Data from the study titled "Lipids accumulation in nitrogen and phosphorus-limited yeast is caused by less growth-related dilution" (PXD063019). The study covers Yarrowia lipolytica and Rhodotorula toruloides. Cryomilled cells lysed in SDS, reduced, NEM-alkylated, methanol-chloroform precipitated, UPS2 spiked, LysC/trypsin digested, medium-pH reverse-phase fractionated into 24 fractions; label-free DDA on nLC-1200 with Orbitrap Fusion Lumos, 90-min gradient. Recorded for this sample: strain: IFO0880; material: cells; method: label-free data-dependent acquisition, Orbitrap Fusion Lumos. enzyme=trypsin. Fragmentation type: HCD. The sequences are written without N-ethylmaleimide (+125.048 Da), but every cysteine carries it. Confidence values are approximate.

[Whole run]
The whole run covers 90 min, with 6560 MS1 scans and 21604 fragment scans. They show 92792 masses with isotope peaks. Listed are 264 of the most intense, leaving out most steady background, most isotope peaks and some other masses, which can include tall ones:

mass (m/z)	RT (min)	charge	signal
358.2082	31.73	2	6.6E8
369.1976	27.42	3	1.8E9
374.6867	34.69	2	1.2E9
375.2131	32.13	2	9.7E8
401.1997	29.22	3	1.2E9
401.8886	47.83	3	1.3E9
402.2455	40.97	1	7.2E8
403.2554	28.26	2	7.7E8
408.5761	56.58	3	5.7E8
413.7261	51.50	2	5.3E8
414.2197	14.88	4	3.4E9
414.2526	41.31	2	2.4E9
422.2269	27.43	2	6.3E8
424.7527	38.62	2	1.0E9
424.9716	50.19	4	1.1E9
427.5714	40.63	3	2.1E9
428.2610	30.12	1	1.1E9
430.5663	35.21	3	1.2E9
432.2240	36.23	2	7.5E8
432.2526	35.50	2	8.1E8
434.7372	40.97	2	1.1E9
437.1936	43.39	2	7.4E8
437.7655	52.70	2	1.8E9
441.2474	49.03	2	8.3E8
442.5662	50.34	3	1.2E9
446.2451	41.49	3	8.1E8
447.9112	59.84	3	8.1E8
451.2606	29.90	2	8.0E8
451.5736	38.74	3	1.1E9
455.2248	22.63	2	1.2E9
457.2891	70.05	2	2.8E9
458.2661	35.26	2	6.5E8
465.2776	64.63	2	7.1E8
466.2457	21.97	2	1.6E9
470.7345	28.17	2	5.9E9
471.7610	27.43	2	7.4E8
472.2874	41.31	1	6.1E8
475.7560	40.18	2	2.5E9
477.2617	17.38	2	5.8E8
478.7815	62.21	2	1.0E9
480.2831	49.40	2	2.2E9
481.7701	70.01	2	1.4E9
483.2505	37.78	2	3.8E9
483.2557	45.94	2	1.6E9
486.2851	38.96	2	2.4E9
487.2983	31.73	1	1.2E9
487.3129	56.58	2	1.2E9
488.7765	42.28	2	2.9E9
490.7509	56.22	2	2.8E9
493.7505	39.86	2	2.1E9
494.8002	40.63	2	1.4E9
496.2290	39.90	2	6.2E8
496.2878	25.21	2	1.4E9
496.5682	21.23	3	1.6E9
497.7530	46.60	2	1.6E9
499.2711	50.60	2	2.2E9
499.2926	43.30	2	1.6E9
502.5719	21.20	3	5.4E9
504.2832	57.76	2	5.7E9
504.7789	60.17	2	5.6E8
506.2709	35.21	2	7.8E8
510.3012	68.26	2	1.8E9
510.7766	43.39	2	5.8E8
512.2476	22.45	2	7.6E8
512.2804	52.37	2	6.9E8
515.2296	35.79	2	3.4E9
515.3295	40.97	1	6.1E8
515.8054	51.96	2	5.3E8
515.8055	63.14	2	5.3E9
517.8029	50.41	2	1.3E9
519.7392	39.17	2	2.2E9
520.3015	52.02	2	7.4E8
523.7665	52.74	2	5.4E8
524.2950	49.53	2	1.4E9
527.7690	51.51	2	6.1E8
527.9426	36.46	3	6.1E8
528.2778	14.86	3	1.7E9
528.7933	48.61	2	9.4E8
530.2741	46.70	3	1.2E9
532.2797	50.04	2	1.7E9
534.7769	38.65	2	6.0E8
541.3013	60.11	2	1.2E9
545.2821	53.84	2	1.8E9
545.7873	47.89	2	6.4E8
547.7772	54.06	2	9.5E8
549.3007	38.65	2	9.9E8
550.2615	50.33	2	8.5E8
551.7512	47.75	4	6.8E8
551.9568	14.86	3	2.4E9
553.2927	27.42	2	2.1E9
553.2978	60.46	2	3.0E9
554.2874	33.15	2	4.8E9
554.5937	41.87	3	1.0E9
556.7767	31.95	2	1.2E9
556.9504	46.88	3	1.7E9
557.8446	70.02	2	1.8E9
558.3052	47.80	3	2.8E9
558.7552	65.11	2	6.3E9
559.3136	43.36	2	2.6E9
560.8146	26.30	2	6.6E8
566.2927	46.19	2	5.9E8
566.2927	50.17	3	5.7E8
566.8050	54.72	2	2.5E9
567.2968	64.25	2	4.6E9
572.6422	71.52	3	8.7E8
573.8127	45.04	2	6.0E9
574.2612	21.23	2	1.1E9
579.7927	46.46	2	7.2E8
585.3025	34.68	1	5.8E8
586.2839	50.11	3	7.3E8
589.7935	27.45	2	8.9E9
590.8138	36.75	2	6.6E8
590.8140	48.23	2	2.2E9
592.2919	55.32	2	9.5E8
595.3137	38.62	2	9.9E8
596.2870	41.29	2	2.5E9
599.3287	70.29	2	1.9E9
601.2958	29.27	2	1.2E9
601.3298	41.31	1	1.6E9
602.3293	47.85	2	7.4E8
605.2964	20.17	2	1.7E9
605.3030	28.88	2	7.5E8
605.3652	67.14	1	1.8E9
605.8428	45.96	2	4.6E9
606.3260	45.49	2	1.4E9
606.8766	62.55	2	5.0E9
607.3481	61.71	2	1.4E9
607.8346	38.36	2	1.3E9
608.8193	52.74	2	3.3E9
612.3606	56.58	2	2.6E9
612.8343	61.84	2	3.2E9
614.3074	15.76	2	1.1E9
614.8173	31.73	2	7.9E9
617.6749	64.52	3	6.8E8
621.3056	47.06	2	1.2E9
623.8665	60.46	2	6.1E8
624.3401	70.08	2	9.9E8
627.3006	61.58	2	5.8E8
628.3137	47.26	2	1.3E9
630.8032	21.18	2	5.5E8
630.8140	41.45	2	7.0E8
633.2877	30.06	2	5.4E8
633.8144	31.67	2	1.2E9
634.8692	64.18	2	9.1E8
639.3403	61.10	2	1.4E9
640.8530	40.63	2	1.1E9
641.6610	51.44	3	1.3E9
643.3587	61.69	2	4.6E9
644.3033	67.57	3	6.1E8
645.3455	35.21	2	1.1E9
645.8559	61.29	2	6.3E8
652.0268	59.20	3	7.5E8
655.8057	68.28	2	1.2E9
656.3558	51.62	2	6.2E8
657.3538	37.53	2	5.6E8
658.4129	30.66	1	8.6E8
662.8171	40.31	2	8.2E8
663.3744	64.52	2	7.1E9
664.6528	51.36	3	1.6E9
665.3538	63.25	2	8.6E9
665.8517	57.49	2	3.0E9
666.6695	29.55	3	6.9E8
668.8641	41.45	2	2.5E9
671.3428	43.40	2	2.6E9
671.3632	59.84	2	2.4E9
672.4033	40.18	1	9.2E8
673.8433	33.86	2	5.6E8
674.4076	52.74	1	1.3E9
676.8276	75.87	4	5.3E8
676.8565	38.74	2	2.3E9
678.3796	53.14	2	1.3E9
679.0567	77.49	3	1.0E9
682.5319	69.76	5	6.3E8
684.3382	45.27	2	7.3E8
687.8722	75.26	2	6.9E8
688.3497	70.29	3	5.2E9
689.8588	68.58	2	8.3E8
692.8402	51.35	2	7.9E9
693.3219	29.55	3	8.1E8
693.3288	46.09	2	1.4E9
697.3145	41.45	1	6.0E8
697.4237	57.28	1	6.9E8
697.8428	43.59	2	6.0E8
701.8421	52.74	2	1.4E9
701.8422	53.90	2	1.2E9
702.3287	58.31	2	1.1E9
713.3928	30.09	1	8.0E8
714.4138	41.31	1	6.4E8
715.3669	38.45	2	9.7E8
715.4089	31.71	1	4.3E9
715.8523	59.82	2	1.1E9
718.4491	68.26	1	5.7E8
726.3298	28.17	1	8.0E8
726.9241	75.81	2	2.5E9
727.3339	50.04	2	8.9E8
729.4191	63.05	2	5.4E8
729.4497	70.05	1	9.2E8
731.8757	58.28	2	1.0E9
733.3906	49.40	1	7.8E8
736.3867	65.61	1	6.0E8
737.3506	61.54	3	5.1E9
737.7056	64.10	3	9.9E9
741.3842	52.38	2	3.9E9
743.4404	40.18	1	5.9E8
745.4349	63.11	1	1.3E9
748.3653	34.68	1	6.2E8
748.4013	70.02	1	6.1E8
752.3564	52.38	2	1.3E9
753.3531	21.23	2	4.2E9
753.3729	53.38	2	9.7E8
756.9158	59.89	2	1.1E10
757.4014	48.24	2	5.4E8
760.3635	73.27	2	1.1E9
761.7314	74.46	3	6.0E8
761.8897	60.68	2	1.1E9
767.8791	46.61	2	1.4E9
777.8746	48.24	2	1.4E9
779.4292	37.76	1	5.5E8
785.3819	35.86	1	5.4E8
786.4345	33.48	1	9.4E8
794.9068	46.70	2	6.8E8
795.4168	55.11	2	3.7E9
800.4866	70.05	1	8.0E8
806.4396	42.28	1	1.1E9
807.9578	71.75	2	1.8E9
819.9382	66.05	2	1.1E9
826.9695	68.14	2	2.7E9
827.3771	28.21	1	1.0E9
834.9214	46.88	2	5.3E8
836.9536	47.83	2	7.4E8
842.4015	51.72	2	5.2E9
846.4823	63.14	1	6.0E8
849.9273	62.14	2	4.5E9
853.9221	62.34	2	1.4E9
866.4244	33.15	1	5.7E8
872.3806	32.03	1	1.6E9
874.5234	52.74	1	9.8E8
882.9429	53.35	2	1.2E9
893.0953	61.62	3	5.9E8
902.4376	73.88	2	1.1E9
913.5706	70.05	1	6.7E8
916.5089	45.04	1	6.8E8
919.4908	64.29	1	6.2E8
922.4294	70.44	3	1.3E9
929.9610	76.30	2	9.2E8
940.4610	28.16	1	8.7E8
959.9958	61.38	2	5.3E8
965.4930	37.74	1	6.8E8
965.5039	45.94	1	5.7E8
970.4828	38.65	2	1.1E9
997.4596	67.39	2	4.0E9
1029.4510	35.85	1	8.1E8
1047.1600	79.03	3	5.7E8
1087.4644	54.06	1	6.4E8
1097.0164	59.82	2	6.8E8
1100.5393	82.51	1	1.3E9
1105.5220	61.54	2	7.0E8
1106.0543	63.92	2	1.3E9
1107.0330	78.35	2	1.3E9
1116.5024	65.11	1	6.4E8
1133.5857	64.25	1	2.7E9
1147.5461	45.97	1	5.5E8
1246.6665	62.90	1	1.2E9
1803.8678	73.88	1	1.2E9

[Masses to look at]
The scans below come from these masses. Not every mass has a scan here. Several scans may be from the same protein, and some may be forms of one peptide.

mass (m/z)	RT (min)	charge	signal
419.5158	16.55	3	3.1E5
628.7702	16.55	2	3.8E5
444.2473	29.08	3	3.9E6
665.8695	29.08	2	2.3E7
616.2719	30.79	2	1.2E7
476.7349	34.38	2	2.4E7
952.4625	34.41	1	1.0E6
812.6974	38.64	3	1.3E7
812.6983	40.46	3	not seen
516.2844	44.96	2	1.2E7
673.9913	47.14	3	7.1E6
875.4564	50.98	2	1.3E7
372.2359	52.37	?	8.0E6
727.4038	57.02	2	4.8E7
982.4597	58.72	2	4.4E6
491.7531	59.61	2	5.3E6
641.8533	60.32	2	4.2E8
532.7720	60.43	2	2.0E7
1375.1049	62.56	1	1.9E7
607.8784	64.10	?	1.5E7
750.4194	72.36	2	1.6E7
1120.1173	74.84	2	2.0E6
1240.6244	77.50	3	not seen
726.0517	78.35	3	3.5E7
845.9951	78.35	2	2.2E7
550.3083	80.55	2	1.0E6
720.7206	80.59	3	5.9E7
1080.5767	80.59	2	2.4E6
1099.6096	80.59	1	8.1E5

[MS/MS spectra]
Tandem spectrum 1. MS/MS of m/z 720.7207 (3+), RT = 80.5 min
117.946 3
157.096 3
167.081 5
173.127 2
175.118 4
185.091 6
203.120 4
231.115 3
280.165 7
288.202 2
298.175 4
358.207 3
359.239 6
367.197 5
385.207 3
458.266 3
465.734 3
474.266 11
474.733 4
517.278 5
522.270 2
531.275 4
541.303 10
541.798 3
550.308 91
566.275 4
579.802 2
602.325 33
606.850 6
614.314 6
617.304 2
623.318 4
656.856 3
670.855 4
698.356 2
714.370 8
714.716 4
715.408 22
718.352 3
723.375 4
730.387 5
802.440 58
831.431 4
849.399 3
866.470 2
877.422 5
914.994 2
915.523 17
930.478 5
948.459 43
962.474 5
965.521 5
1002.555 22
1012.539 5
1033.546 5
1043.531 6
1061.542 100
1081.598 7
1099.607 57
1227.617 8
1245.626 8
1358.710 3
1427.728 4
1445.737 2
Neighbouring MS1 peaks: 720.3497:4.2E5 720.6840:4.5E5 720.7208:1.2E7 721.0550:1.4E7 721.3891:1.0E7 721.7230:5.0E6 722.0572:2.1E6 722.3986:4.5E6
Ranked matches:
- VMTPHPDVALPSLSIQDALR: 0.99
From: Uncharacterized protein (FGENESH: predicted gene_5.106, A0A0K3CDS1)
Matched peaks: b10+ = 1061.542, y10++ = 550.308, y7+ = 802.440, y10+ = 1099.607, b9+ = 948.459, y5+ = 602.325, y6+ = 715.408, y9+ = 1002.555, y8+ = 915.523, y4+ = 474.266, y10-H2O++ = 541.303, b12-H2O+ = 1227.617, b12+ = 1245.626, b14-H2O++ = 714.370, y10-H2O+ = 1081.598, LPS-H2O internal = 280.165, PS internal = 185.091, b12-H2O++ = 614.314, y3+ = 359.239, b10-H2O+ = 1043.531, y11++ = 606.850, b8+ = 877.422, a10+ = 1033.546, PS-H2O internal = 167.081, y18++ = 965.521, b9++ = 474.733, b14-H2O+ = 1427.728, a2+ = 203.120, b12++ = 623.318, b13-H2O++ = 670.855, y1+ = 175.118, b14++ = 723.375, b5+ = 566.275, b10++ = 531.275, LPS internal = 298.175, precursor-H2O+++ = 714.716, PSLS internal = 385.207, y6++ = 358.207, b2+ = 231.115, y8++ = 458.266, PS-CO internal = 157.096, y10-NH3++ = 541.798, b13+ = 1358.710, b10-H2O++ = 522.270, b14+ = 1445.737, b11++ = 579.802, PHPDVA internal = 617.304, y2+ = 288.202, y17++ = 914.994, y16++ = 866.470

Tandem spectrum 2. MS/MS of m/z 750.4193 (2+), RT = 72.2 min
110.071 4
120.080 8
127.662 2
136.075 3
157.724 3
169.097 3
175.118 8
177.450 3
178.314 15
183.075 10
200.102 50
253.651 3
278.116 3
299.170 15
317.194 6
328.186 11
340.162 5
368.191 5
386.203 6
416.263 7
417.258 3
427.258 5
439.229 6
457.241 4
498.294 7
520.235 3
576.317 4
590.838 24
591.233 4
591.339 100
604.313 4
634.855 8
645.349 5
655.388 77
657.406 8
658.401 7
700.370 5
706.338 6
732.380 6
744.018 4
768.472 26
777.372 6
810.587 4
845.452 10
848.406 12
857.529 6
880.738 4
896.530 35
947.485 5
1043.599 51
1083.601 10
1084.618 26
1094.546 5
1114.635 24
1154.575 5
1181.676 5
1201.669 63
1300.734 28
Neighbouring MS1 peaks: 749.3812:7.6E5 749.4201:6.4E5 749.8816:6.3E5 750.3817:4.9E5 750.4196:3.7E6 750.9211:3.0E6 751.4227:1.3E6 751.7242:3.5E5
Ranked matches:
- AQVSAFQLPQLAAR: 0.99
From: chitin synthase (FGENESH: predicted gene_1.126, A0A0K3C723)
Matched peaks: y6+ = 655.388, y11+ = 1201.669, y9+ = 1043.599, b2+ = 200.102, y8+ = 896.530, y12+ = 1300.734, y7+ = 768.472, y10+ = 1114.635, b3+ = 299.170, b8+ = 845.452, b2-NH3+ = 183.075, y1+ = 175.118, immonium F = 120.080, b4+ = 386.203, b5-H2O+ = 439.229, y3+ = 317.194, b4-H2O+ = 368.191, b6+ = 604.313, b5+ = 457.241, a6+ = 576.317

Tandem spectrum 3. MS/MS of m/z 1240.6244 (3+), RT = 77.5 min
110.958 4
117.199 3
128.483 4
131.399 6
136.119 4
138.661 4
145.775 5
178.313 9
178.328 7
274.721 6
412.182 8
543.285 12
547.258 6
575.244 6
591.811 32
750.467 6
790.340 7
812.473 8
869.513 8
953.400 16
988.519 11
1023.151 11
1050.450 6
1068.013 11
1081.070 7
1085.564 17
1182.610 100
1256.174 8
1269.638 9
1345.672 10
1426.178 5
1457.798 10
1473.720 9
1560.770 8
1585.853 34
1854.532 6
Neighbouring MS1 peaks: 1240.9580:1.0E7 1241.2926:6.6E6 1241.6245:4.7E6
Ranked matches:
- KPTTALSLGPYGSALQPGQEYSGAYPPPFGPAETAAK: 0.90
From: Homocysteine S-methyltransferase (FGENESH: predicted gene_8.62, A0A0K3CMF6)
Matched peaks: y12+ = 1182.610, b16+ = 1585.853, y12++ = 591.811, y11+ = 1085.564, y11++ = 543.285, y21++ = 1068.013, y10+ = 988.519, y13+ = 1345.672, b15+ = 1457.798, y15+ = 1473.720, b25++ = 1269.638, y16+ = 1560.770, b8+ = 812.473, b9+ = 869.513, PGQE internal = 412.182, PGQEY internal = 575.244, y28++ = 1426.178

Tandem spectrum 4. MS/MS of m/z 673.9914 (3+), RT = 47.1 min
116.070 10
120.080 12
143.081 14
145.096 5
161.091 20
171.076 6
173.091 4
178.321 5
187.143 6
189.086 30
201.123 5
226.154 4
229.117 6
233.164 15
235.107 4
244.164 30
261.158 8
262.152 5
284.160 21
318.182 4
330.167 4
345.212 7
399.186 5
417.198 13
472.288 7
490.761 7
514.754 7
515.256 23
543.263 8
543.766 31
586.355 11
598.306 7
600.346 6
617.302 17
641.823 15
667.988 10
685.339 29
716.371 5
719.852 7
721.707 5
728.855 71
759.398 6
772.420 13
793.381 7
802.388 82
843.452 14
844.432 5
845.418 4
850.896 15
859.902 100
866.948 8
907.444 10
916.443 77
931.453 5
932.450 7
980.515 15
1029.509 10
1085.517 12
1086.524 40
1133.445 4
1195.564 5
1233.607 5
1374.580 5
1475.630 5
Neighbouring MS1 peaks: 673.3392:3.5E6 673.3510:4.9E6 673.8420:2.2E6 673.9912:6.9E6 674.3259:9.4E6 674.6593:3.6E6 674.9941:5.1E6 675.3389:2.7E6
Ranked matches:
- STLDFSSSSQHAADAGLTPK: 0.99
From: Proteophosphoglycan ppg4 (FGENESH: predicted gene_6.334, A0A0K3CK08)
Matched peaks: y17++ = 859.902, y16++ = 802.388, y18++ = 916.443, y15++ = 728.855, b2+ = 189.086, y2+ = 244.164, y14++ = 685.339, b3-H2O+ = 284.160, a2+ = 161.091, y10+ = 980.515, y13++ = 641.823, y17-H2O++ = 850.896, AA internal = 143.081, y9+ = 843.452, b4+ = 417.198, y8+ = 772.420, immonium F = 120.080, y6+ = 586.355, y18-H2O++ = 907.444, precursor-H2O+++ = 667.988, y3+ = 345.212, y10++ = 490.761, y12++ = 598.306, y15-H2O++ = 719.852, y16-H2O++ = 793.381, LD internal = 229.117, b2-H2O+ = 171.076, b4-H2O+ = 399.186, LD-CO internal = 201.123, y2-H2O+ = 226.154, TLD internal = 330.167, FS internal = 235.107

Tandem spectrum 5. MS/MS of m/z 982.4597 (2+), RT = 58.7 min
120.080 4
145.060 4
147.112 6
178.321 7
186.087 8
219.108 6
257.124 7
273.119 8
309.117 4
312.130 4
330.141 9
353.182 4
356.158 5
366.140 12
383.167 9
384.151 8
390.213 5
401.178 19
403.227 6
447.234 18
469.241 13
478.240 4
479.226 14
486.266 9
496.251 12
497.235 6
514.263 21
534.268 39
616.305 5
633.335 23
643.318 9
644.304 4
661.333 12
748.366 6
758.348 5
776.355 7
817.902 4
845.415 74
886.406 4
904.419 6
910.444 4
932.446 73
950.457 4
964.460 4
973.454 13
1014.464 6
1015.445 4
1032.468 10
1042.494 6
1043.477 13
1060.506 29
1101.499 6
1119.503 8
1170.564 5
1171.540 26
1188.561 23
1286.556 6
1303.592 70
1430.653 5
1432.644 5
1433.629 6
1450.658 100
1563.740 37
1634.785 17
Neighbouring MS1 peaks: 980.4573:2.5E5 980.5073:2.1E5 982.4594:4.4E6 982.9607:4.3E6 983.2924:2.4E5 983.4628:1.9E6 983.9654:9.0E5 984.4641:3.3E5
Ranked matches:
- GSGQALFDQQSPDVSGGWK: 0.99
From: BY PROTMAP: gi|472587996|gb|EMS25492.1| SH3 domain protein [Rhodosporidium toruloides NP11] gi|647401501|emb|CDR47791.1| RHTO0S15e01904g1_1 [Rhodosporidium toruloides] (FGENESH: predicted gene_7.454, A0A0K3CGZ4)
Matched peaks: y13+ = 1450.658, y8+ = 845.415, y9+ = 932.446, y12+ = 1303.592, y5+ = 534.268, y14+ = 1563.740, y10+ = 1060.506, y11-NH3+ = 1171.540, y6+ = 633.335, y11+ = 1188.561, b6+ = 514.263, b5+ = 401.178, y4+ = 447.234, y15+ = 1634.785, y10-NH3+ = 1043.477, precursor-H2O++ = 973.454, b6-H2O+ = 496.251, b7+ = 661.333, b10+ = 1032.468, b4+ = 330.141, b5-H2O+ = 383.167, a6+ = 486.266, b7-H2O+ = 643.318, b11+ = 1119.503, b5-NH3+ = 384.151, GQ internal = 186.087, SGQ internal = 273.119, b8+ = 776.355, QQ internal = 257.124, y7+ = 748.366, b9+ = 904.419, b11-H2O+ = 1101.499, b6-NH3+ = 497.235, b10-H2O+ = 1014.464, y1+ = 147.112, y13-NH3+ = 1433.629, y10-H2O+ = 1042.494, y12-NH3+ = 1286.556, b14+ = 1430.653, y13-H2O+ = 1432.644, y11-H2O+ = 1170.564, y6-NH3+ = 616.305, y3+ = 390.213, b8-H2O+ = 758.348, b4-H2O+ = 312.130, y15++ = 817.902, b2+ = 145.060, y17++ = 910.444, b7-NH3+ = 644.304, immonium F = 120.080, b10-NH3+ = 1015.445, b9-H2O+ = 886.406

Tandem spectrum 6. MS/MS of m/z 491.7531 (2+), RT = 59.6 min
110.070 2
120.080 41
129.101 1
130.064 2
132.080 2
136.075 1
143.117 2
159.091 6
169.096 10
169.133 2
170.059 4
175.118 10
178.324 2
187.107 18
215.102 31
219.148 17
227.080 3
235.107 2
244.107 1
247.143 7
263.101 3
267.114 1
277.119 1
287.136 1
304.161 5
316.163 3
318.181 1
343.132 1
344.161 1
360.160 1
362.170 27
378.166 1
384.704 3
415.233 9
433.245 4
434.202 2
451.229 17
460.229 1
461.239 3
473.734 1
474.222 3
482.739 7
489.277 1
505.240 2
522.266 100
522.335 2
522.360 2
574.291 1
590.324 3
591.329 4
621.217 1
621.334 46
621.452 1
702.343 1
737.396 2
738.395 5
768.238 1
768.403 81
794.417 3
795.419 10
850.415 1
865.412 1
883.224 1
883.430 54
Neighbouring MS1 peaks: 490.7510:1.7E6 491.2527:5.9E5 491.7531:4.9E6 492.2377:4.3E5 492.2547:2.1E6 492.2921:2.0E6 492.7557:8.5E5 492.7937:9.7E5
Ranked matches:
- VDFVAFER: 0.99
From: BY PROTMAP: gi|472584499|gb|EMS22093.1| carbohydrate esterase family 9 protein [Rhodosporidium toruloides NP11] gi|647395160|emb|CDR36380.1| RHTO0S02e01354g1_1 [Rhodosporidium toruloides] (FGENESH: predicted gene_17.117, A0A0K3CQY1)
Matched peaks: y4+ = 522.266, y6+ = 768.403, y7+ = 883.430, y5+ = 621.334, immonium F = 120.080, b2+ = 215.102, b3+ = 362.170, a2+ = 187.107, FV-CO internal = 219.148, y3+ = 451.229, y1+ = 175.118, FV internal = 247.143, y2+ = 304.161, a4+ = 433.245, y6++ = 384.704, DF internal = 263.101, b4+ = 461.239, DF-CO internal = 235.107, y3-NH3+ = 434.202, y4-NH3+ = 505.240, y7-H2O+ = 865.412, b3-H2O+ = 344.161, y2-NH3+ = 287.136, FE internal = 277.119, FVA internal = 318.181

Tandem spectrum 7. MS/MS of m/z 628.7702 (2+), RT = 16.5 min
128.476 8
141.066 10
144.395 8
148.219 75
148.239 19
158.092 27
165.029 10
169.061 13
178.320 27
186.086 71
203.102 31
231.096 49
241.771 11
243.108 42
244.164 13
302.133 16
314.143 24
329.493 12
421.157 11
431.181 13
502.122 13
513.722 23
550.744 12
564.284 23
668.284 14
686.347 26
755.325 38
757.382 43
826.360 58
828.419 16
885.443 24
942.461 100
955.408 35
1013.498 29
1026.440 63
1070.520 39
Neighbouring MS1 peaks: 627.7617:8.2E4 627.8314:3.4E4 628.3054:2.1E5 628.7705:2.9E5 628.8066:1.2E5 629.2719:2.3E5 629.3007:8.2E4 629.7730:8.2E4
Ranked matches:
- TEAEASACGHR: 0.90
From: BY PROTMAP: gi|472581945|gb|EMS19653.1| zinc finger, Zim17-type [Rhodosporidium toruloides NP11] gi|647394992|emb|CDR36228.1| RHTO0S01e17040g1_1 [Rhodosporidium toruloides] (FGENESH: predicted gene_1.776, A0A0K3C8W3)
Matched peaks: y9+ = 1026.440, y7+ = 826.360, b2+ = 231.096, y6+ = 755.325, y8+ = 955.408, a2+ = 203.102, y1-NH3+ = 158.092, y9++ = 513.722, b3+ = 302.133, y5+ = 668.284, b4+ = 431.181

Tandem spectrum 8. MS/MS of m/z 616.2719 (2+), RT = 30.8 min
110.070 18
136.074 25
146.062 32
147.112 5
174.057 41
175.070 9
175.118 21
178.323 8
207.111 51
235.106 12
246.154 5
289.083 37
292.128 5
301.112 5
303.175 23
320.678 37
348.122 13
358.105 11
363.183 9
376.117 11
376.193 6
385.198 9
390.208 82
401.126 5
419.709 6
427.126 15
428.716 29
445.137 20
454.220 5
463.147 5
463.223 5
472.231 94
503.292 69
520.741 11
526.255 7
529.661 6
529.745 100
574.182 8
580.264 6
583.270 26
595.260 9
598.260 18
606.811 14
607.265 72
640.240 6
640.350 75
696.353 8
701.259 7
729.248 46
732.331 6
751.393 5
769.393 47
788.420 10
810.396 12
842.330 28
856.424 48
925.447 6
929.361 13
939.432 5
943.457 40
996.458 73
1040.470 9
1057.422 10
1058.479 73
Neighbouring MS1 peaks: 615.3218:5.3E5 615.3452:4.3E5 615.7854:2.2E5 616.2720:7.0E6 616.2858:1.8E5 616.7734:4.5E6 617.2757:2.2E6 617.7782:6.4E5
Ranked matches:
- [+42.0106]-MDSSEHLSGAR: 0.99
From: BY PROTMAP: gi|472587996|gb|EMS25492.1| SH3 domain protein [Rhodosporidium toruloides NP11] gi|647401501|emb|CDR47791.1| RHTO0S15e01904g1_1 [Rhodosporidium toruloides] (FGENESH: predicted gene_7.454, A0A0K3CGZ4)
Matched peaks: y10++ = 529.745, y9++ = 472.231, y4+ = 390.208, y6+ = 640.350, y10+ = 1058.479, precursor-H2O++ = 607.265, y5+ = 503.292, y8+ = 856.424, y7+ = 769.393, b6+ = 729.248, b1+ = 174.057, y9+ = 943.457, b2+ = 289.083, y6++ = 320.678, a1+ = 146.062, y8++ = 428.716, b7+ = 842.330, y3+ = 303.175, y1+ = 175.118, b4-H2O+ = 445.137, immonium H = 110.070, b8+ = 929.361, a3+ = 348.122, b3-H2O+ = 358.105, b3+ = 376.117, y10-H2O++ = 520.741, b10+ = 1057.422, y10-H2O+ = 1040.470, y7++ = 385.198, SS internal = 175.070, b5-H2O+ = 574.182, y9-H2O+ = 925.447, y8-H2O++ = 419.709, y7-H2O++ = 376.193, b4+ = 463.147, y9-H2O++ = 463.223, y2+ = 246.154

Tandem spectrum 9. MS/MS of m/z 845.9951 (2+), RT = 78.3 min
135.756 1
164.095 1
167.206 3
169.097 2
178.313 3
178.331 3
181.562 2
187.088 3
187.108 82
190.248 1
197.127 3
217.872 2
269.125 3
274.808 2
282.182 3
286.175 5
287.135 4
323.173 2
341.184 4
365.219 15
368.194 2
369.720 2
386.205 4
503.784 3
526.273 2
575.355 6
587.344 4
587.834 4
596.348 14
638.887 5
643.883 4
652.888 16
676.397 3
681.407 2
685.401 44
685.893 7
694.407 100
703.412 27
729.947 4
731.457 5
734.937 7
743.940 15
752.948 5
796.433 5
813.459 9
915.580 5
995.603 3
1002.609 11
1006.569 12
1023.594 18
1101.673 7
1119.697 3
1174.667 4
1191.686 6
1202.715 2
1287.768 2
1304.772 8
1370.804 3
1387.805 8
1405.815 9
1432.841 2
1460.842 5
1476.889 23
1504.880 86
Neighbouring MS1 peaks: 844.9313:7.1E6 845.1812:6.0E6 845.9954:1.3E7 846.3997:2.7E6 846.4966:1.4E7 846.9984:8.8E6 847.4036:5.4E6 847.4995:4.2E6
Ranked matches:
- QGTVSALRPLPALTVPA: 0.99
From: Uncharacterized protein (FGENESH: predicted gene_5.106, A0A0K3CDS1)
Matched peaks: b14-H2O++ = 694.407, b15+ = 1504.880, y2+ = 187.108, b14++ = 703.412, a15+ = 1476.889, b10+ = 1023.594, b13++ = 652.888, b15-H2O++ = 743.940, b12++ = 596.348, b10-NH3+ = 1006.569, b14+ = 1405.815, b8+ = 813.459, b13+ = 1304.772, b14-H2O+ = 1387.805, b12+ = 1191.686, b8-NH3+ = 796.433, y3+ = 286.175, b15++ = 752.948, b12-H2O++ = 587.344, b4+ = 386.205, b12-NH3++ = 587.834, b3+ = 287.135, b12-NH3+ = 1174.667, b13-H2O++ = 643.883, LPA internal = 282.182, a10+ = 995.603, b3-H2O+ = 269.125, VP internal = 197.127, b10-NH3++ = 503.784, b4-H2O+ = 368.194, y2-H2O+ = 169.097

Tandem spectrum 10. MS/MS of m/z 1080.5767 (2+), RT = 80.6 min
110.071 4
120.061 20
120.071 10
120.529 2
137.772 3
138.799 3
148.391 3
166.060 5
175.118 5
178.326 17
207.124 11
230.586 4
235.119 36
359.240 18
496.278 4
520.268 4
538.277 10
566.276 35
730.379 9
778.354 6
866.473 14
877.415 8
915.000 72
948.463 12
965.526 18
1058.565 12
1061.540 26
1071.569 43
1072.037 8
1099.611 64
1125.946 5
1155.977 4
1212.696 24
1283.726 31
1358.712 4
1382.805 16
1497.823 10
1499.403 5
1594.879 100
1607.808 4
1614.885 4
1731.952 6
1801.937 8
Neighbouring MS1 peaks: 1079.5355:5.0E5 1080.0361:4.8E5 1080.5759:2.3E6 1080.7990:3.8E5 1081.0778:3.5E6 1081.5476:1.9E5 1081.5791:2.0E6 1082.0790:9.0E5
Same neutral mass as scan 1, in a different charge state and at about the same time. Shared peaks include that scan's b10+, b13+, y1+, y3+, y10+, y16++, y17++ and y18++.
Ranked matches:
- VMTPHPDVALPSLSIQDALR: 0.99
From: Uncharacterized protein (FGENESH: predicted gene_5.106, A0A0K3CDS1)
Matched peaks: y15+ = 1594.879, y17++ = 915.000, y10+ = 1099.611, precursor-H2O++ = 1071.569, PH internal = 235.119, b5+ = 566.276, y12+ = 1283.726, b10+ = 1061.540, y11+ = 1212.696, y18++ = 965.526, y3+ = 359.240, y13+ = 1382.805, y16++ = 866.473, b9+ = 948.463, PH-CO internal = 207.124, y14+ = 1497.823, a5+ = 538.277, b8+ = 877.415, b17+ = 1801.937, y16+ = 1731.952, b7+ = 778.354, y1+ = 175.118, b13+ = 1358.712, immonium H = 110.071, PDVAL internal = 496.278

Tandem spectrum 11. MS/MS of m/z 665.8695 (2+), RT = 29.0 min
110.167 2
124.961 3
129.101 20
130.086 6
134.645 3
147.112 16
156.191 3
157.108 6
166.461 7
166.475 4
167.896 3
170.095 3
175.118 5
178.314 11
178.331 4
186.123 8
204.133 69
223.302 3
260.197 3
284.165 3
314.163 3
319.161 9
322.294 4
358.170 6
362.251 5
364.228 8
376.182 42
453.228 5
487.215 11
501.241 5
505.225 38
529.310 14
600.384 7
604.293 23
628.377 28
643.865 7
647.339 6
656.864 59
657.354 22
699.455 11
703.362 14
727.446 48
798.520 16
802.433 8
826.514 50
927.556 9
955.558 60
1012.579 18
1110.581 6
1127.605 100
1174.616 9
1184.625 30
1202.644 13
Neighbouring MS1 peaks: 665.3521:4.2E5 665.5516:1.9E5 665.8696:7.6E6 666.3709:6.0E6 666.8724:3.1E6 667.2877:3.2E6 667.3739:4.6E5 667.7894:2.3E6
Ranked matches:
- RTTAVVVVEGDGK: 0.99
From: Uncharacterized protein (FGENESH: predicted gene_5.106, A0A0K3CDS1)
Matched peaks: b11+ = 1127.605, y2+ = 204.133, b9+ = 955.558, precursor-H2O++ = 656.864, b8+ = 826.514, b7+ = 727.446, y4+ = 376.182, y5+ = 505.225, b12+ = 1184.625, b6+ = 628.377, y6+ = 604.293, precursor-NH3++ = 657.354, y1-H2O+ = 129.101, b10+ = 1012.579, a8+ = 798.520, y1+ = 147.112, y7+ = 703.362, b5+ = 529.310, y5-H2O+ = 487.215, a7+ = 699.455, y3+ = 319.161, a9+ = 927.556, y8+ = 802.433, b7++ = 364.228, y2-H2O+ = 186.123, a6+ = 600.384, y1-NH3+ = 130.086, b11-NH3+ = 1110.581, y4-H2O+ = 358.170

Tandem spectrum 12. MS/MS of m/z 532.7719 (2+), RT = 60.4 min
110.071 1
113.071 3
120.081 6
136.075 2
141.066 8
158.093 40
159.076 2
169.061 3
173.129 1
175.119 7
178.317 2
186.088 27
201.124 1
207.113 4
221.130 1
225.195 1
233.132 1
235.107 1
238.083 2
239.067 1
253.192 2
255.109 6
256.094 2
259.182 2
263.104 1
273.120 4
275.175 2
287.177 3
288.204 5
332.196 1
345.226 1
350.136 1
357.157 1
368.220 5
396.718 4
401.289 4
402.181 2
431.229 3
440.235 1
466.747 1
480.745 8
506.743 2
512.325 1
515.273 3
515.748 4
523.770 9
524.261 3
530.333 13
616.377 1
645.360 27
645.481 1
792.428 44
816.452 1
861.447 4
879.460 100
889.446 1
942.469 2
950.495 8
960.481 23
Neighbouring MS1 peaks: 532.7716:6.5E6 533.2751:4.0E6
Ranked matches:
- NASFDELLR: 0.99
From: Proteophosphoglycan ppg4 (FGENESH: predicted gene_6.334, A0A0K3CK08)
Matched peaks: y7+ = 879.460, y6+ = 792.428, a2+ = 158.093, y5+ = 645.360, b2+ = 186.088, y4+ = 530.333, precursor-H2O++ = 523.770, AS-H2O internal = 141.066, y8+ = 950.495, y1+ = 175.119, immonium F = 120.081, b3-H2O+ = 255.109, y2+ = 288.204, y3+ = 401.289, y7-H2O+ = 861.447, SF-CO internal = 207.113, b3+ = 273.120, y6++ = 396.718, b2-NH3+ = 169.061, precursor-NH3++ = 524.261, y7-H2O++ = 431.229, b3-NH3+ = 256.094, b4-H2O+ = 402.181, AS internal = 159.076, y7++ = 440.235, SF internal = 235.107, SFD internal = 350.136, FD internal = 263.104, y4-H2O+ = 512.325, y8-H2O++ = 466.747

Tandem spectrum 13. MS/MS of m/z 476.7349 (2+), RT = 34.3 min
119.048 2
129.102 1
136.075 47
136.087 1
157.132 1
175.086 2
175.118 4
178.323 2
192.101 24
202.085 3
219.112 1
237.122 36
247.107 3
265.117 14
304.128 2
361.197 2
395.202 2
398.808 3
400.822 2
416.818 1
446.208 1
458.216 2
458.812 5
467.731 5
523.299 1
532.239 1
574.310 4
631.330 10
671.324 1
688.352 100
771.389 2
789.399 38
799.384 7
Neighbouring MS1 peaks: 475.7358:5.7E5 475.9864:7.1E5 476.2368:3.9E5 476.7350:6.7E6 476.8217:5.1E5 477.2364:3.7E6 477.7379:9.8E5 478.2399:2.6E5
Ranked matches:
- YTGGVNWR: 0.99
From: NCS3 allantoate transporter (Rt10032_c02g1166, A0A511K9Z6)
Matched peaks: y6+ = 688.352, immonium Y = 136.075, y7+ = 789.399, a2+ = 237.122, b2+ = 265.117, y5+ = 631.330, precursor-H2O++ = 467.731, y1+ = 175.118, y4+ = 574.310, b2-H2O+ = 247.107, y7++ = 395.202, y2+ = 361.197, b3-H2O+ = 304.128, y7-H2O+ = 771.389, y3-NH3+ = 458.216, y6-NH3+ = 671.324

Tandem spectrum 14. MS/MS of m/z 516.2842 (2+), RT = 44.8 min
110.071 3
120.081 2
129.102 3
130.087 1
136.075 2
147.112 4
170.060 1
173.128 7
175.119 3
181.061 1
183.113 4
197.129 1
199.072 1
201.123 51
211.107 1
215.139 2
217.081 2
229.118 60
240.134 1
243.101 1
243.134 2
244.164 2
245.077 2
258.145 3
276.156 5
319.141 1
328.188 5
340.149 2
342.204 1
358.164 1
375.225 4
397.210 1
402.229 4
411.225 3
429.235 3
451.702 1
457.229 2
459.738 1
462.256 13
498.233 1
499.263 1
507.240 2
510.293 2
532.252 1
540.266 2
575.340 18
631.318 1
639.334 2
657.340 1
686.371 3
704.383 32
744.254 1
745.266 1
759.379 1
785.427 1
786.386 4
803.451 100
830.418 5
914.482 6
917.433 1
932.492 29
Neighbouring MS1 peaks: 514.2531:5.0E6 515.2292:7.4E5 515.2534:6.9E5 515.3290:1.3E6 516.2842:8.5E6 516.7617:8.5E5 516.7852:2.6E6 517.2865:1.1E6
Ranked matches:
- VEVEISVEK: 0.99
From: Ribosomal RNA-processing protein 44 (FGENESH: predicted gene_3.156, A0A0K3C816)
Matched peaks: y7+ = 803.451, b2+ = 229.118, a2+ = 201.123, y6+ = 704.383, y8+ = 932.492, y5+ = 575.340, y4+ = 462.256, y8-H2O+ = 914.482, y2+ = 276.156, b3+ = 328.188, y1+ = 147.112, y7++ = 402.229, y3+ = 375.225, y6-H2O+ = 686.371, y2-H2O+ = 258.145, a4+ = 429.235, y1-H2O+ = 129.102, b4+ = 457.229, EI-CO internal = 215.139, EI internal = 243.134, EVE-H2O internal = 340.149, b6-H2O+ = 639.334, b6+ = 657.340, y1-NH3+ = 130.087, VEI internal = 342.204, b2-H2O+ = 211.107, EVE internal = 358.164

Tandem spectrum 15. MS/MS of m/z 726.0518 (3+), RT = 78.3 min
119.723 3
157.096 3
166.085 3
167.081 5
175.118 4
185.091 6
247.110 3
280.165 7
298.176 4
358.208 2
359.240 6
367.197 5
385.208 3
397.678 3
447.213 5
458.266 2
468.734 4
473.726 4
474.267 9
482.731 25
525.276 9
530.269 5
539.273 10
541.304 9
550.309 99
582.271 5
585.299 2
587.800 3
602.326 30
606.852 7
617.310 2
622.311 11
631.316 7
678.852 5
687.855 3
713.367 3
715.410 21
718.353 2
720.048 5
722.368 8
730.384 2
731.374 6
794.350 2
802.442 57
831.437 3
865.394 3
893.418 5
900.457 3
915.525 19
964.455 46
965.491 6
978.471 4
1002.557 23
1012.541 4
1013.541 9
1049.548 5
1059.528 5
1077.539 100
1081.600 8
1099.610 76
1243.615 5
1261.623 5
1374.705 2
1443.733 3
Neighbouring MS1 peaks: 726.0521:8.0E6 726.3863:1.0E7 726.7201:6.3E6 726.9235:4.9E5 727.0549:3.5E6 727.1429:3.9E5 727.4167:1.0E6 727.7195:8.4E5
Against scan 1, the neutral mass is about 15.99 Da heavier. Recurring here: scan 1's y6++, y7+, y8+, y8++, y9+, y10+, y10++ and y11++. Moved by the same mass, divided by the ion's charge: scan 1's b2+ to 247.110, b5+ to 582.271, b8+ to 893.418, b9+ to 964.455, b9++ to 482.731.
Ranked matches:
- VM[+15.9949]TPHPDVALPSLSIQDALR: 0.99
From: Uncharacterized protein (FGENESH: predicted gene_5.106, A0A0K3CDS1)
Matched peaks: b10+ = 1077.539, y10++ = 550.309, y10+ = 1099.610, y7+ = 802.442, b9+ = 964.455, y5+ = 602.326, b9++ = 482.731, y9+ = 1002.557, y6+ = 715.410, y8+ = 915.525, b12-H2O++ = 622.311, b10++ = 539.273, b10-CH4SO+ = 1013.541, y10-H2O++ = 541.304, y4+ = 474.267, b14-H2O++ = 722.368, y10-H2O+ = 1081.600, b12++ = 631.316, y11++ = 606.852, LPS-H2O internal = 280.165, PS internal = 185.091, y3+ = 359.240, b14++ = 731.374, b5+ = 582.271, b8++ = 447.213, b12-H2O+ = 1243.615, b8+ = 893.418, precursor-H2O+++ = 720.048, a10+ = 1049.548, PS-H2O internal = 167.081, b12+ = 1261.623, b13-H2O++ = 678.852, b10-H2O++ = 530.269, b10-H2O+ = 1059.528, y1+ = 175.118, LPS internal = 298.176, b9-H2O++ = 473.726, b13++ = 687.855, PSLS internal = 385.208, b11++ = 587.800, b2+ = 247.110, b17-H2O++ = 900.457, b14-H2O+ = 1443.733, PS-CO internal = 157.096, b7++ = 397.678, y5-NH3+ = 585.299, b13+ = 1374.705, b7+ = 794.350, y6++ = 358.208, y8++ = 458.266

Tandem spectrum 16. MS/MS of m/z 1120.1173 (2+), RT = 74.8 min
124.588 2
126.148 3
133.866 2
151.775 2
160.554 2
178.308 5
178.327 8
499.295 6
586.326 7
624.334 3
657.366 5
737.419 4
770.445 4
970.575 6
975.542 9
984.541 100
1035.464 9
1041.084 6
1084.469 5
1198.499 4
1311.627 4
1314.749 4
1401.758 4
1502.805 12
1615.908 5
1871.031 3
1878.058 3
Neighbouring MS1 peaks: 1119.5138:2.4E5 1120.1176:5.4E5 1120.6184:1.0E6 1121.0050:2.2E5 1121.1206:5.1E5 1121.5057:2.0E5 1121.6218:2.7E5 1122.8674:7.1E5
Ranked matches:
- ASLPPSALTSSASVTVLASPVQR: 0.99
From: Ribosomal RNA-processing protein 44 (FGENESH: predicted gene_3.156, A0A0K3C816)
Matched peaks: y20++ = 984.541, y15+ = 1502.805, y20-H2O++ = 975.542, y5+ = 586.326, y21++ = 1041.084, y9+ = 970.575, y4+ = 499.295, y6+ = 657.366, y16+ = 1615.908, b8+ = 737.419, y7+ = 770.445, y14+ = 1401.758, y13+ = 1314.749, y19+ = 1871.031, b7+ = 624.334

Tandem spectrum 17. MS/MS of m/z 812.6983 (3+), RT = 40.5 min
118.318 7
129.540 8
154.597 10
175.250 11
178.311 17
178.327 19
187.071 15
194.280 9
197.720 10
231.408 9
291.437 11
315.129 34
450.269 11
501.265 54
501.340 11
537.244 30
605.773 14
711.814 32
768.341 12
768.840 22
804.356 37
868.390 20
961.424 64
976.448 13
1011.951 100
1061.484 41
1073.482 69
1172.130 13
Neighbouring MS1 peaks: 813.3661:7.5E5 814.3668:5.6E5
Ranked matches:
- GEQVTWQANPDHPPSSATDADGR: 0.99
From: BY PROTMAP: gi|472581945|gb|EMS19653.1| zinc finger, Zim17-type [Rhodosporidium toruloides NP11] gi|647394992|emb|CDR36228.1| RHTO0S01e17040g1_1 [Rhodosporidium toruloides] (FGENESH: predicted gene_1.776, A0A0K3C8W3)
Matched peaks: y19++ = 1011.951, y11+ = 1073.482, y18++ = 961.424, y20++ = 1061.484, y16++ = 804.356, b3+ = 315.129, y14++ = 711.814, y11++ = 537.244, y15++ = 768.840, y17++ = 868.390, b2+ = 187.071, y12++ = 605.773, y10+ = 976.448

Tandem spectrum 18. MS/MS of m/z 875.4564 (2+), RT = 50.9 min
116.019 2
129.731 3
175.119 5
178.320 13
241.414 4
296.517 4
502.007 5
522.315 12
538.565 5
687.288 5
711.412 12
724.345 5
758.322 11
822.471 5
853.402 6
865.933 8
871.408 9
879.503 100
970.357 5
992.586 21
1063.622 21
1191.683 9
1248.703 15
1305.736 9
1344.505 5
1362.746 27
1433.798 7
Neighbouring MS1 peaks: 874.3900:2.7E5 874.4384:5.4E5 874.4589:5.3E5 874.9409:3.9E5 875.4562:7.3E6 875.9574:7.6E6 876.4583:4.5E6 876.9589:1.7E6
Ranked matches:
- MGGAAGGGGAALPAPTPAAVR: 0.99
From: BY PROTMAP: gi|472586791|gb|EMS24310.1| RNA polymerase II transcription factor b subunit 1 [Rhodosporidium toruloides NP11] (FGENESH: predicted gene_3.475, A0A0K3CB93)
Matched peaks: y9+ = 879.503, y16+ = 1362.746, y11+ = 1063.622, y10+ = 992.586, y14+ = 1248.703, y7+ = 711.412, b11+ = 758.322, b12+ = 871.408, y15+ = 1305.736, y13+ = 1191.683, y17+ = 1433.798, b12-H2O+ = 853.402, y1+ = 175.119, b10+ = 687.288

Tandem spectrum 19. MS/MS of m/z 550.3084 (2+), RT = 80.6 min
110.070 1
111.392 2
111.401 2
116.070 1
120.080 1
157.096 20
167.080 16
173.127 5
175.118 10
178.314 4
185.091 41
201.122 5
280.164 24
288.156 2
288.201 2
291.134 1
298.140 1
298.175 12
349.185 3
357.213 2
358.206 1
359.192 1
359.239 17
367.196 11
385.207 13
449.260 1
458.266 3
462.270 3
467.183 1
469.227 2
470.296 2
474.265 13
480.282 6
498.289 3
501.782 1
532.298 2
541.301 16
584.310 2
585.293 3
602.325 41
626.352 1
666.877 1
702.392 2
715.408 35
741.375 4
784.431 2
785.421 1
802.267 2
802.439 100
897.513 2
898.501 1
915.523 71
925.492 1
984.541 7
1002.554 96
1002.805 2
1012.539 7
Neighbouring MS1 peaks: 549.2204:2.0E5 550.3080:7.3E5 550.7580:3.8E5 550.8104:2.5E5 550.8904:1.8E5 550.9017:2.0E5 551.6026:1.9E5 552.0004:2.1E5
Relative to scan 10, this peptide measures about 1060.54 Da lighter. The two peak together, so the shorter may have broken off the longer in the ion source. Recurring here: scan 10's y1+ and y3+. Moved by the same mass: that scan's b13+ to 298.175 (b3+ here).
Ranked matches:
- PSLSIQDALR: 0.99
From: Uncharacterized protein (FGENESH: predicted gene_5.106, A0A0K3CDS1)
Matched peaks: y7+ = 802.439, y9+ = 1002.554, y8+ = 915.523, b2+ = 185.091, y5+ = 602.325, y6+ = 715.408, b3-H2O+ = 280.164, a2+ = 157.096, y3+ = 359.239, b2-H2O+ = 167.080, precursor-H2O++ = 541.301, y4+ = 474.265, b4+ = 385.207, b3+ = 298.175, b4-H2O+ = 367.196, y1+ = 175.118, y9-H2O+ = 984.541, b5-H2O+ = 480.282, SL internal = 201.122, SL-CO internal = 173.127, b7+ = 741.375, b5+ = 498.289, y8++ = 458.266, y5-NH3+ = 585.293, y2+ = 288.201, a5+ = 470.296, y8-H2O+ = 897.513, y7-H2O+ = 784.431, y5-H2O+ = 584.310, a4+ = 357.213, SLS internal = 288.156, b6+ = 626.352, y9++ = 501.782, y7-NH3+ = 785.421, y8-NH3+ = 898.501, y8-H2O++ = 449.260, b9+ = 925.492, y6++ = 358.206

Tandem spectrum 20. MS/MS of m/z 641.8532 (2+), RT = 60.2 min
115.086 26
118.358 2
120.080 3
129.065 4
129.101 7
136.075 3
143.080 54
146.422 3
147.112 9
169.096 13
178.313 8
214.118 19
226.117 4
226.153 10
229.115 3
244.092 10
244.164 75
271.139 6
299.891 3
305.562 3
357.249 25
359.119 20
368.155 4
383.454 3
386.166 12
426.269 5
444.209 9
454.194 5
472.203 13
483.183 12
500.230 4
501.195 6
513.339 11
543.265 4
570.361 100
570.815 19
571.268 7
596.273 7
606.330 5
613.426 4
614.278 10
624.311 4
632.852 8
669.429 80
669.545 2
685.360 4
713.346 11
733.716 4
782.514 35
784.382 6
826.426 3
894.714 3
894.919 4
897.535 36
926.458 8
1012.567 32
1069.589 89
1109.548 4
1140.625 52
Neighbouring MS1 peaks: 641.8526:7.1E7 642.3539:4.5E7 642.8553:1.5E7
Ranked matches:
- AAAGDDLVGGVLPK: 0.99
From: Uncharacterized protein (FGENESH: predicted gene_5.106, A0A0K3CDS1)
Matched peaks: y6+ = 570.361, y11+ = 1069.589, y7+ = 669.429, y2+ = 244.164, b2+ = 143.080, y12+ = 1140.625, y9+ = 897.535, y8+ = 782.514, y10+ = 1012.567, a2+ = 115.086, y3+ = 357.249, AGDD internal = 359.119, b3+ = 214.118, y12++ = 570.815, b5+ = 386.166, b6-H2O+ = 483.183, b8+ = 713.346, y5+ = 513.339, b7+ = 614.278, y2-H2O+ = 226.153, AGD internal = 244.092, y1+ = 147.112, b11+ = 926.458, precursor-H2O++ = 632.852, y1-H2O+ = 129.101, b7-H2O+ = 596.273, b6+ = 501.195, b4+ = 271.139, y13++ = 606.330, b5-H2O+ = 368.155, AG internal = 129.065

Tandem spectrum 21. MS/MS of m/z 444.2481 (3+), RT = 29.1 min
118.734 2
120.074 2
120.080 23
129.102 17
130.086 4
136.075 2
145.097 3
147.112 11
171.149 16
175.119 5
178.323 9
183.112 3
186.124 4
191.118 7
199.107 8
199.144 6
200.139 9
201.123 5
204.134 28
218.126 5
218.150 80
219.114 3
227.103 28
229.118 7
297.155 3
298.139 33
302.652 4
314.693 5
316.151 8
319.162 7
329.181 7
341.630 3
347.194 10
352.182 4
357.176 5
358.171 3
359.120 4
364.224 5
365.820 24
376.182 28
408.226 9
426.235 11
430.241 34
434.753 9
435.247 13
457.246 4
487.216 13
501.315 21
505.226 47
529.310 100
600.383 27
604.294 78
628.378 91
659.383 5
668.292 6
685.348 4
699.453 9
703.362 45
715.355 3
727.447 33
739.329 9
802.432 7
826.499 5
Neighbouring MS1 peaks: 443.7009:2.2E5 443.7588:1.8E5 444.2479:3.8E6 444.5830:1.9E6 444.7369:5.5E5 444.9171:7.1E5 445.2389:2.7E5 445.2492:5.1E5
The same neutral mass as scan 11, in a different charge state and at about the same time. Recurring here: that scan's y1+, y2+, y3+, y4+, y5+, y6+, y7+ and y8+.
Ranked matches:
- RTTAVVVVEGDGK: 0.99
From: Uncharacterized protein (FGENESH: predicted gene_5.106, A0A0K3CDS1)
Matched peaks: b5+ = 529.310, b6+ = 628.378, y6+ = 604.294, y5+ = 505.226, y7+ = 703.362, b4+ = 430.241, b7+ = 727.447, y4+ = 376.182, y2+ = 204.134, a6+ = 600.383, a5+ = 501.315, y1-H2O+ = 129.102, VV-CO internal = 171.149, y5-H2O+ = 487.216, y1+ = 147.112, a7+ = 699.453, y8+ = 802.432, VE internal = 229.118, y3+ = 319.162, VV internal = 199.144, b6++ = 314.693, VE-CO internal = 201.123, b7++ = 364.224, y2-H2O+ = 186.124, y7-H2O+ = 685.348, y7++ = 352.182, y1-NH3+ = 130.086, EGDG internal = 359.120, y6++ = 302.652, y4-H2O+ = 358.171

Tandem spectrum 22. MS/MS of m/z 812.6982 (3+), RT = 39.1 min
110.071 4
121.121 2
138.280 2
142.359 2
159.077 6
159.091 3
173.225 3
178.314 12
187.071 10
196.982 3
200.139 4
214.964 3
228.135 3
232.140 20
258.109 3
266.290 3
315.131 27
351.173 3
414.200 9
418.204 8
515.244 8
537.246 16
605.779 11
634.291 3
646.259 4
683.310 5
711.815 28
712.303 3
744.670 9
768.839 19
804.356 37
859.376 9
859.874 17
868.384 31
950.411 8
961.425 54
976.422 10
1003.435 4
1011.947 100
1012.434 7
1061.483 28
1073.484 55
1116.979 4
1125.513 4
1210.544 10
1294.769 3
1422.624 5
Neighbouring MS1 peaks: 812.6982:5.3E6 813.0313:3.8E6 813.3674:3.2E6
The same precursor as scan 17. The peaks in common include scan 17's y12++, y14++, y15++, y16++, y17++, y18++, y19++ and y20++.
Ranked matches:
- GEQVTWQANPDHPPSSATDADGR: 0.99
From: BY PROTMAP: gi|472581945|gb|EMS19653.1| zinc finger, Zim17-type [Rhodosporidium toruloides NP11] gi|647394992|emb|CDR36228.1| RHTO0S01e17040g1_1 [Rhodosporidium toruloides] (FGENESH: predicted gene_1.776, A0A0K3C8W3)
Matched peaks: y19++ = 1011.947, y11+ = 1073.484, y18++ = 961.425, y16++ = 804.356, y17++ = 868.384, y14++ = 711.815, y20++ = 1061.483, b3+ = 315.131, y2+ = 232.140, y15++ = 768.839, y17-NH3++ = 859.874, y11++ = 537.246, y12++ = 605.779, y12+ = 1210.544, b2+ = 187.071, b4+ = 414.200, y17-H2O++ = 859.376, b5+ = 515.244, y4+ = 418.204, a2+ = 159.077, y14+ = 1422.624, b6-H2O+ = 683.310, immonium H = 110.071, y21++ = 1125.513, y19-NH3++ = 1003.435, QV-CO internal = 200.139, EQ internal = 258.109, QV internal = 228.135, immonium W = 159.091

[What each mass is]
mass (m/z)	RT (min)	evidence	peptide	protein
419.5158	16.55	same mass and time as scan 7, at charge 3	TEAEASACGHR	BY PROTMAP: gi|472581945|gb|EMS19653.1| zinc finger, Zim17-type [Rhodosporidium toruloides NP11] gi|647394992|emb|CDR36228.1| RHTO0S01e17040g1_1 [Rhodosporidium toruloides] (A0A0K3C8W3)
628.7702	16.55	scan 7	TEAEASACGHR	BY PROTMAP: gi|472581945|gb|EMS19653.1| zinc finger, Zim17-type [Rhodosporidium toruloides NP11] gi|647394992|emb|CDR36228.1| RHTO0S01e17040g1_1 [Rhodosporidium toruloides] (A0A0K3C8W3)
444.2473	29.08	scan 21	RTTAVVVVEGDGK	Uncharacterized protein (A0A0K3CDS1)
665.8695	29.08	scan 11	RTTAVVVVEGDGK	Uncharacterized protein (A0A0K3CDS1)
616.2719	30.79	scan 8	[+42.0106]-MDSSEHLSGAR	BY PROTMAP: gi|472587996|gb|EMS25492.1| SH3 domain protein [Rhodosporidium toruloides NP11] gi|647401501|emb|CDR47791.1| RHTO0S15e01904g1_1 [Rhodosporidium toruloides] (A0A0K3CGZ4)
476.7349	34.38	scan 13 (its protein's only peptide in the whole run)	YTGGVNWR	NCS3 allantoate transporter (A0A511K9Z6) (rests on one peptide)
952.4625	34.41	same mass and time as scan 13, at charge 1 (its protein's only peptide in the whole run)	YTGGVNWR	NCS3 allantoate transporter (A0A511K9Z6) (rests on one peptide)
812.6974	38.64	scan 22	GEQVTWQANPDHPPSSATDADGR	BY PROTMAP: gi|472581945|gb|EMS19653.1| zinc finger, Zim17-type [Rhodosporidium toruloides NP11] gi|647394992|emb|CDR36228.1| RHTO0S01e17040g1_1 [Rhodosporidium toruloides] (A0A0K3C8W3)
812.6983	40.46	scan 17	GEQVTWQANPDHPPSSATDADGR	BY PROTMAP: gi|472581945|gb|EMS19653.1| zinc finger, Zim17-type [Rhodosporidium toruloides NP11] gi|647394992|emb|CDR36228.1| RHTO0S01e17040g1_1 [Rhodosporidium toruloides] (A0A0K3C8W3)
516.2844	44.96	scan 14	VEVEISVEK	Ribosomal RNA-processing protein 44 (A0A0K3C816)
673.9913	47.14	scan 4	STLDFSSSSQHAADAGLTPK	Proteophosphoglycan ppg4 (A0A0K3CK08)
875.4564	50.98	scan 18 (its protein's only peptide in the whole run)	MGGAAGGGGAALPAPTPAAVR	BY PROTMAP: gi|472586791|gb|EMS24310.1| RNA polymerase II transcription factor b subunit 1 [Rhodosporidium toruloides NP11] (A0A0K3CB93) (rests on one peptide)
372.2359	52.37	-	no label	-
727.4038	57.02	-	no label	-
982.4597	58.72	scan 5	GSGQALFDQQSPDVSGGWK	BY PROTMAP: gi|472587996|gb|EMS25492.1| SH3 domain protein [Rhodosporidium toruloides NP11] gi|647401501|emb|CDR47791.1| RHTO0S15e01904g1_1 [Rhodosporidium toruloides] (A0A0K3CGZ4)
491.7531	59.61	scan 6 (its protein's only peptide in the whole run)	VDFVAFER	BY PROTMAP: gi|472584499|gb|EMS22093.1| carbohydrate esterase family 9 protein [Rhodosporidium toruloides NP11] gi|647395160|emb|CDR36380.1| RHTO0S02e01354g1_1 [Rhodosporidium toruloides] (A0A0K3CQY1) (rests on one peptide)
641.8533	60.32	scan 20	AAAGDDLVGGVLPK	Uncharacterized protein (A0A0K3CDS1)
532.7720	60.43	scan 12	NASFDELLR	Proteophosphoglycan ppg4 (A0A0K3CK08)
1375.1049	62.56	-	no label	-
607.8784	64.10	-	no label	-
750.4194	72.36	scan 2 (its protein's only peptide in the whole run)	AQVSAFQLPQLAAR	chitin synthase (A0A0K3C723) (rests on one peptide)
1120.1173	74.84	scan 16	ASLPPSALTSSASVTVLASPVQR	Ribosomal RNA-processing protein 44 (A0A0K3C816)
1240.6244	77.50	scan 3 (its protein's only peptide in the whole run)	KPTTALSLGPYGSALQPGQEYSGAYPPPFGPAETAAK	Homocysteine S-methyltransferase (A0A0K3CMF6) (rests on one peptide)
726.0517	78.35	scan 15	VM[+15.9949]TPHPDVALPSLSIQDALR	Uncharacterized protein (A0A0K3CDS1)
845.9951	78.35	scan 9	QGTVSALRPLPALTVPA	Uncharacterized protein (A0A0K3CDS1)
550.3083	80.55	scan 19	PSLSIQDALR	Uncharacterized protein (A0A0K3CDS1)
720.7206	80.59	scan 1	VMTPHPDVALPSLSIQDALR	Uncharacterized protein (A0A0K3CDS1)
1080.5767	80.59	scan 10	VMTPHPDVALPSLSIQDALR	Uncharacterized protein (A0A0K3CDS1)
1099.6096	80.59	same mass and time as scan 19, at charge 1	PSLSIQDALR	Uncharacterized protein (A0A0K3CDS1)

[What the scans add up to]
- Scans 1, 9, 10, 11, 15, 19, 20 and 21: 5 peptides of Uncharacterized protein (FGENESH: predicted gene_5.106, A0A0K3CDS1). These scans cover residues 895-911, 1100-1112, 1142-1161 and 1472-1485 of its 1559 residues.
- Scans 4 and 12: 2 peptides of Proteophosphoglycan ppg4 (FGENESH: predicted gene_6.334, A0A0K3CK08). These scans cover residues 779-787 and 1088-1107 of its 1268 residues.
- Scans 5 and 8: 2 peptides of BY PROTMAP: gi|472587996|gb|EMS25492.1| SH3 domain protein [Rhodosporidium toruloides NP11] gi|647401501|emb|CDR47791.1| RHTO0S15e01904g1_1 [Rhodosporidium toruloides] (FGENESH: predicted gene_7.454, A0A0K3CGZ4). These scans cover residues 1-11 and 181-199 of its 558 residues.
- Scans 7, 17 and 22: 2 peptides of BY PROTMAP: gi|472581945|gb|EMS19653.1| zinc finger, Zim17-type [Rhodosporidium toruloides NP11] gi|647394992|emb|CDR36228.1| RHTO0S01e17040g1_1 [Rhodosporidium toruloides] (FGENESH: predicted gene_1.776, A0A0K3C8W3). These scans cover residues 105-115 and 180-202 of its 237 residues.
- Scans 14 and 16: 2 peptides of Ribosomal RNA-processing protein 44 (FGENESH: predicted gene_3.156, A0A0K3C816). These scans cover residues 413-435 and 990-998 of its 1020 residues.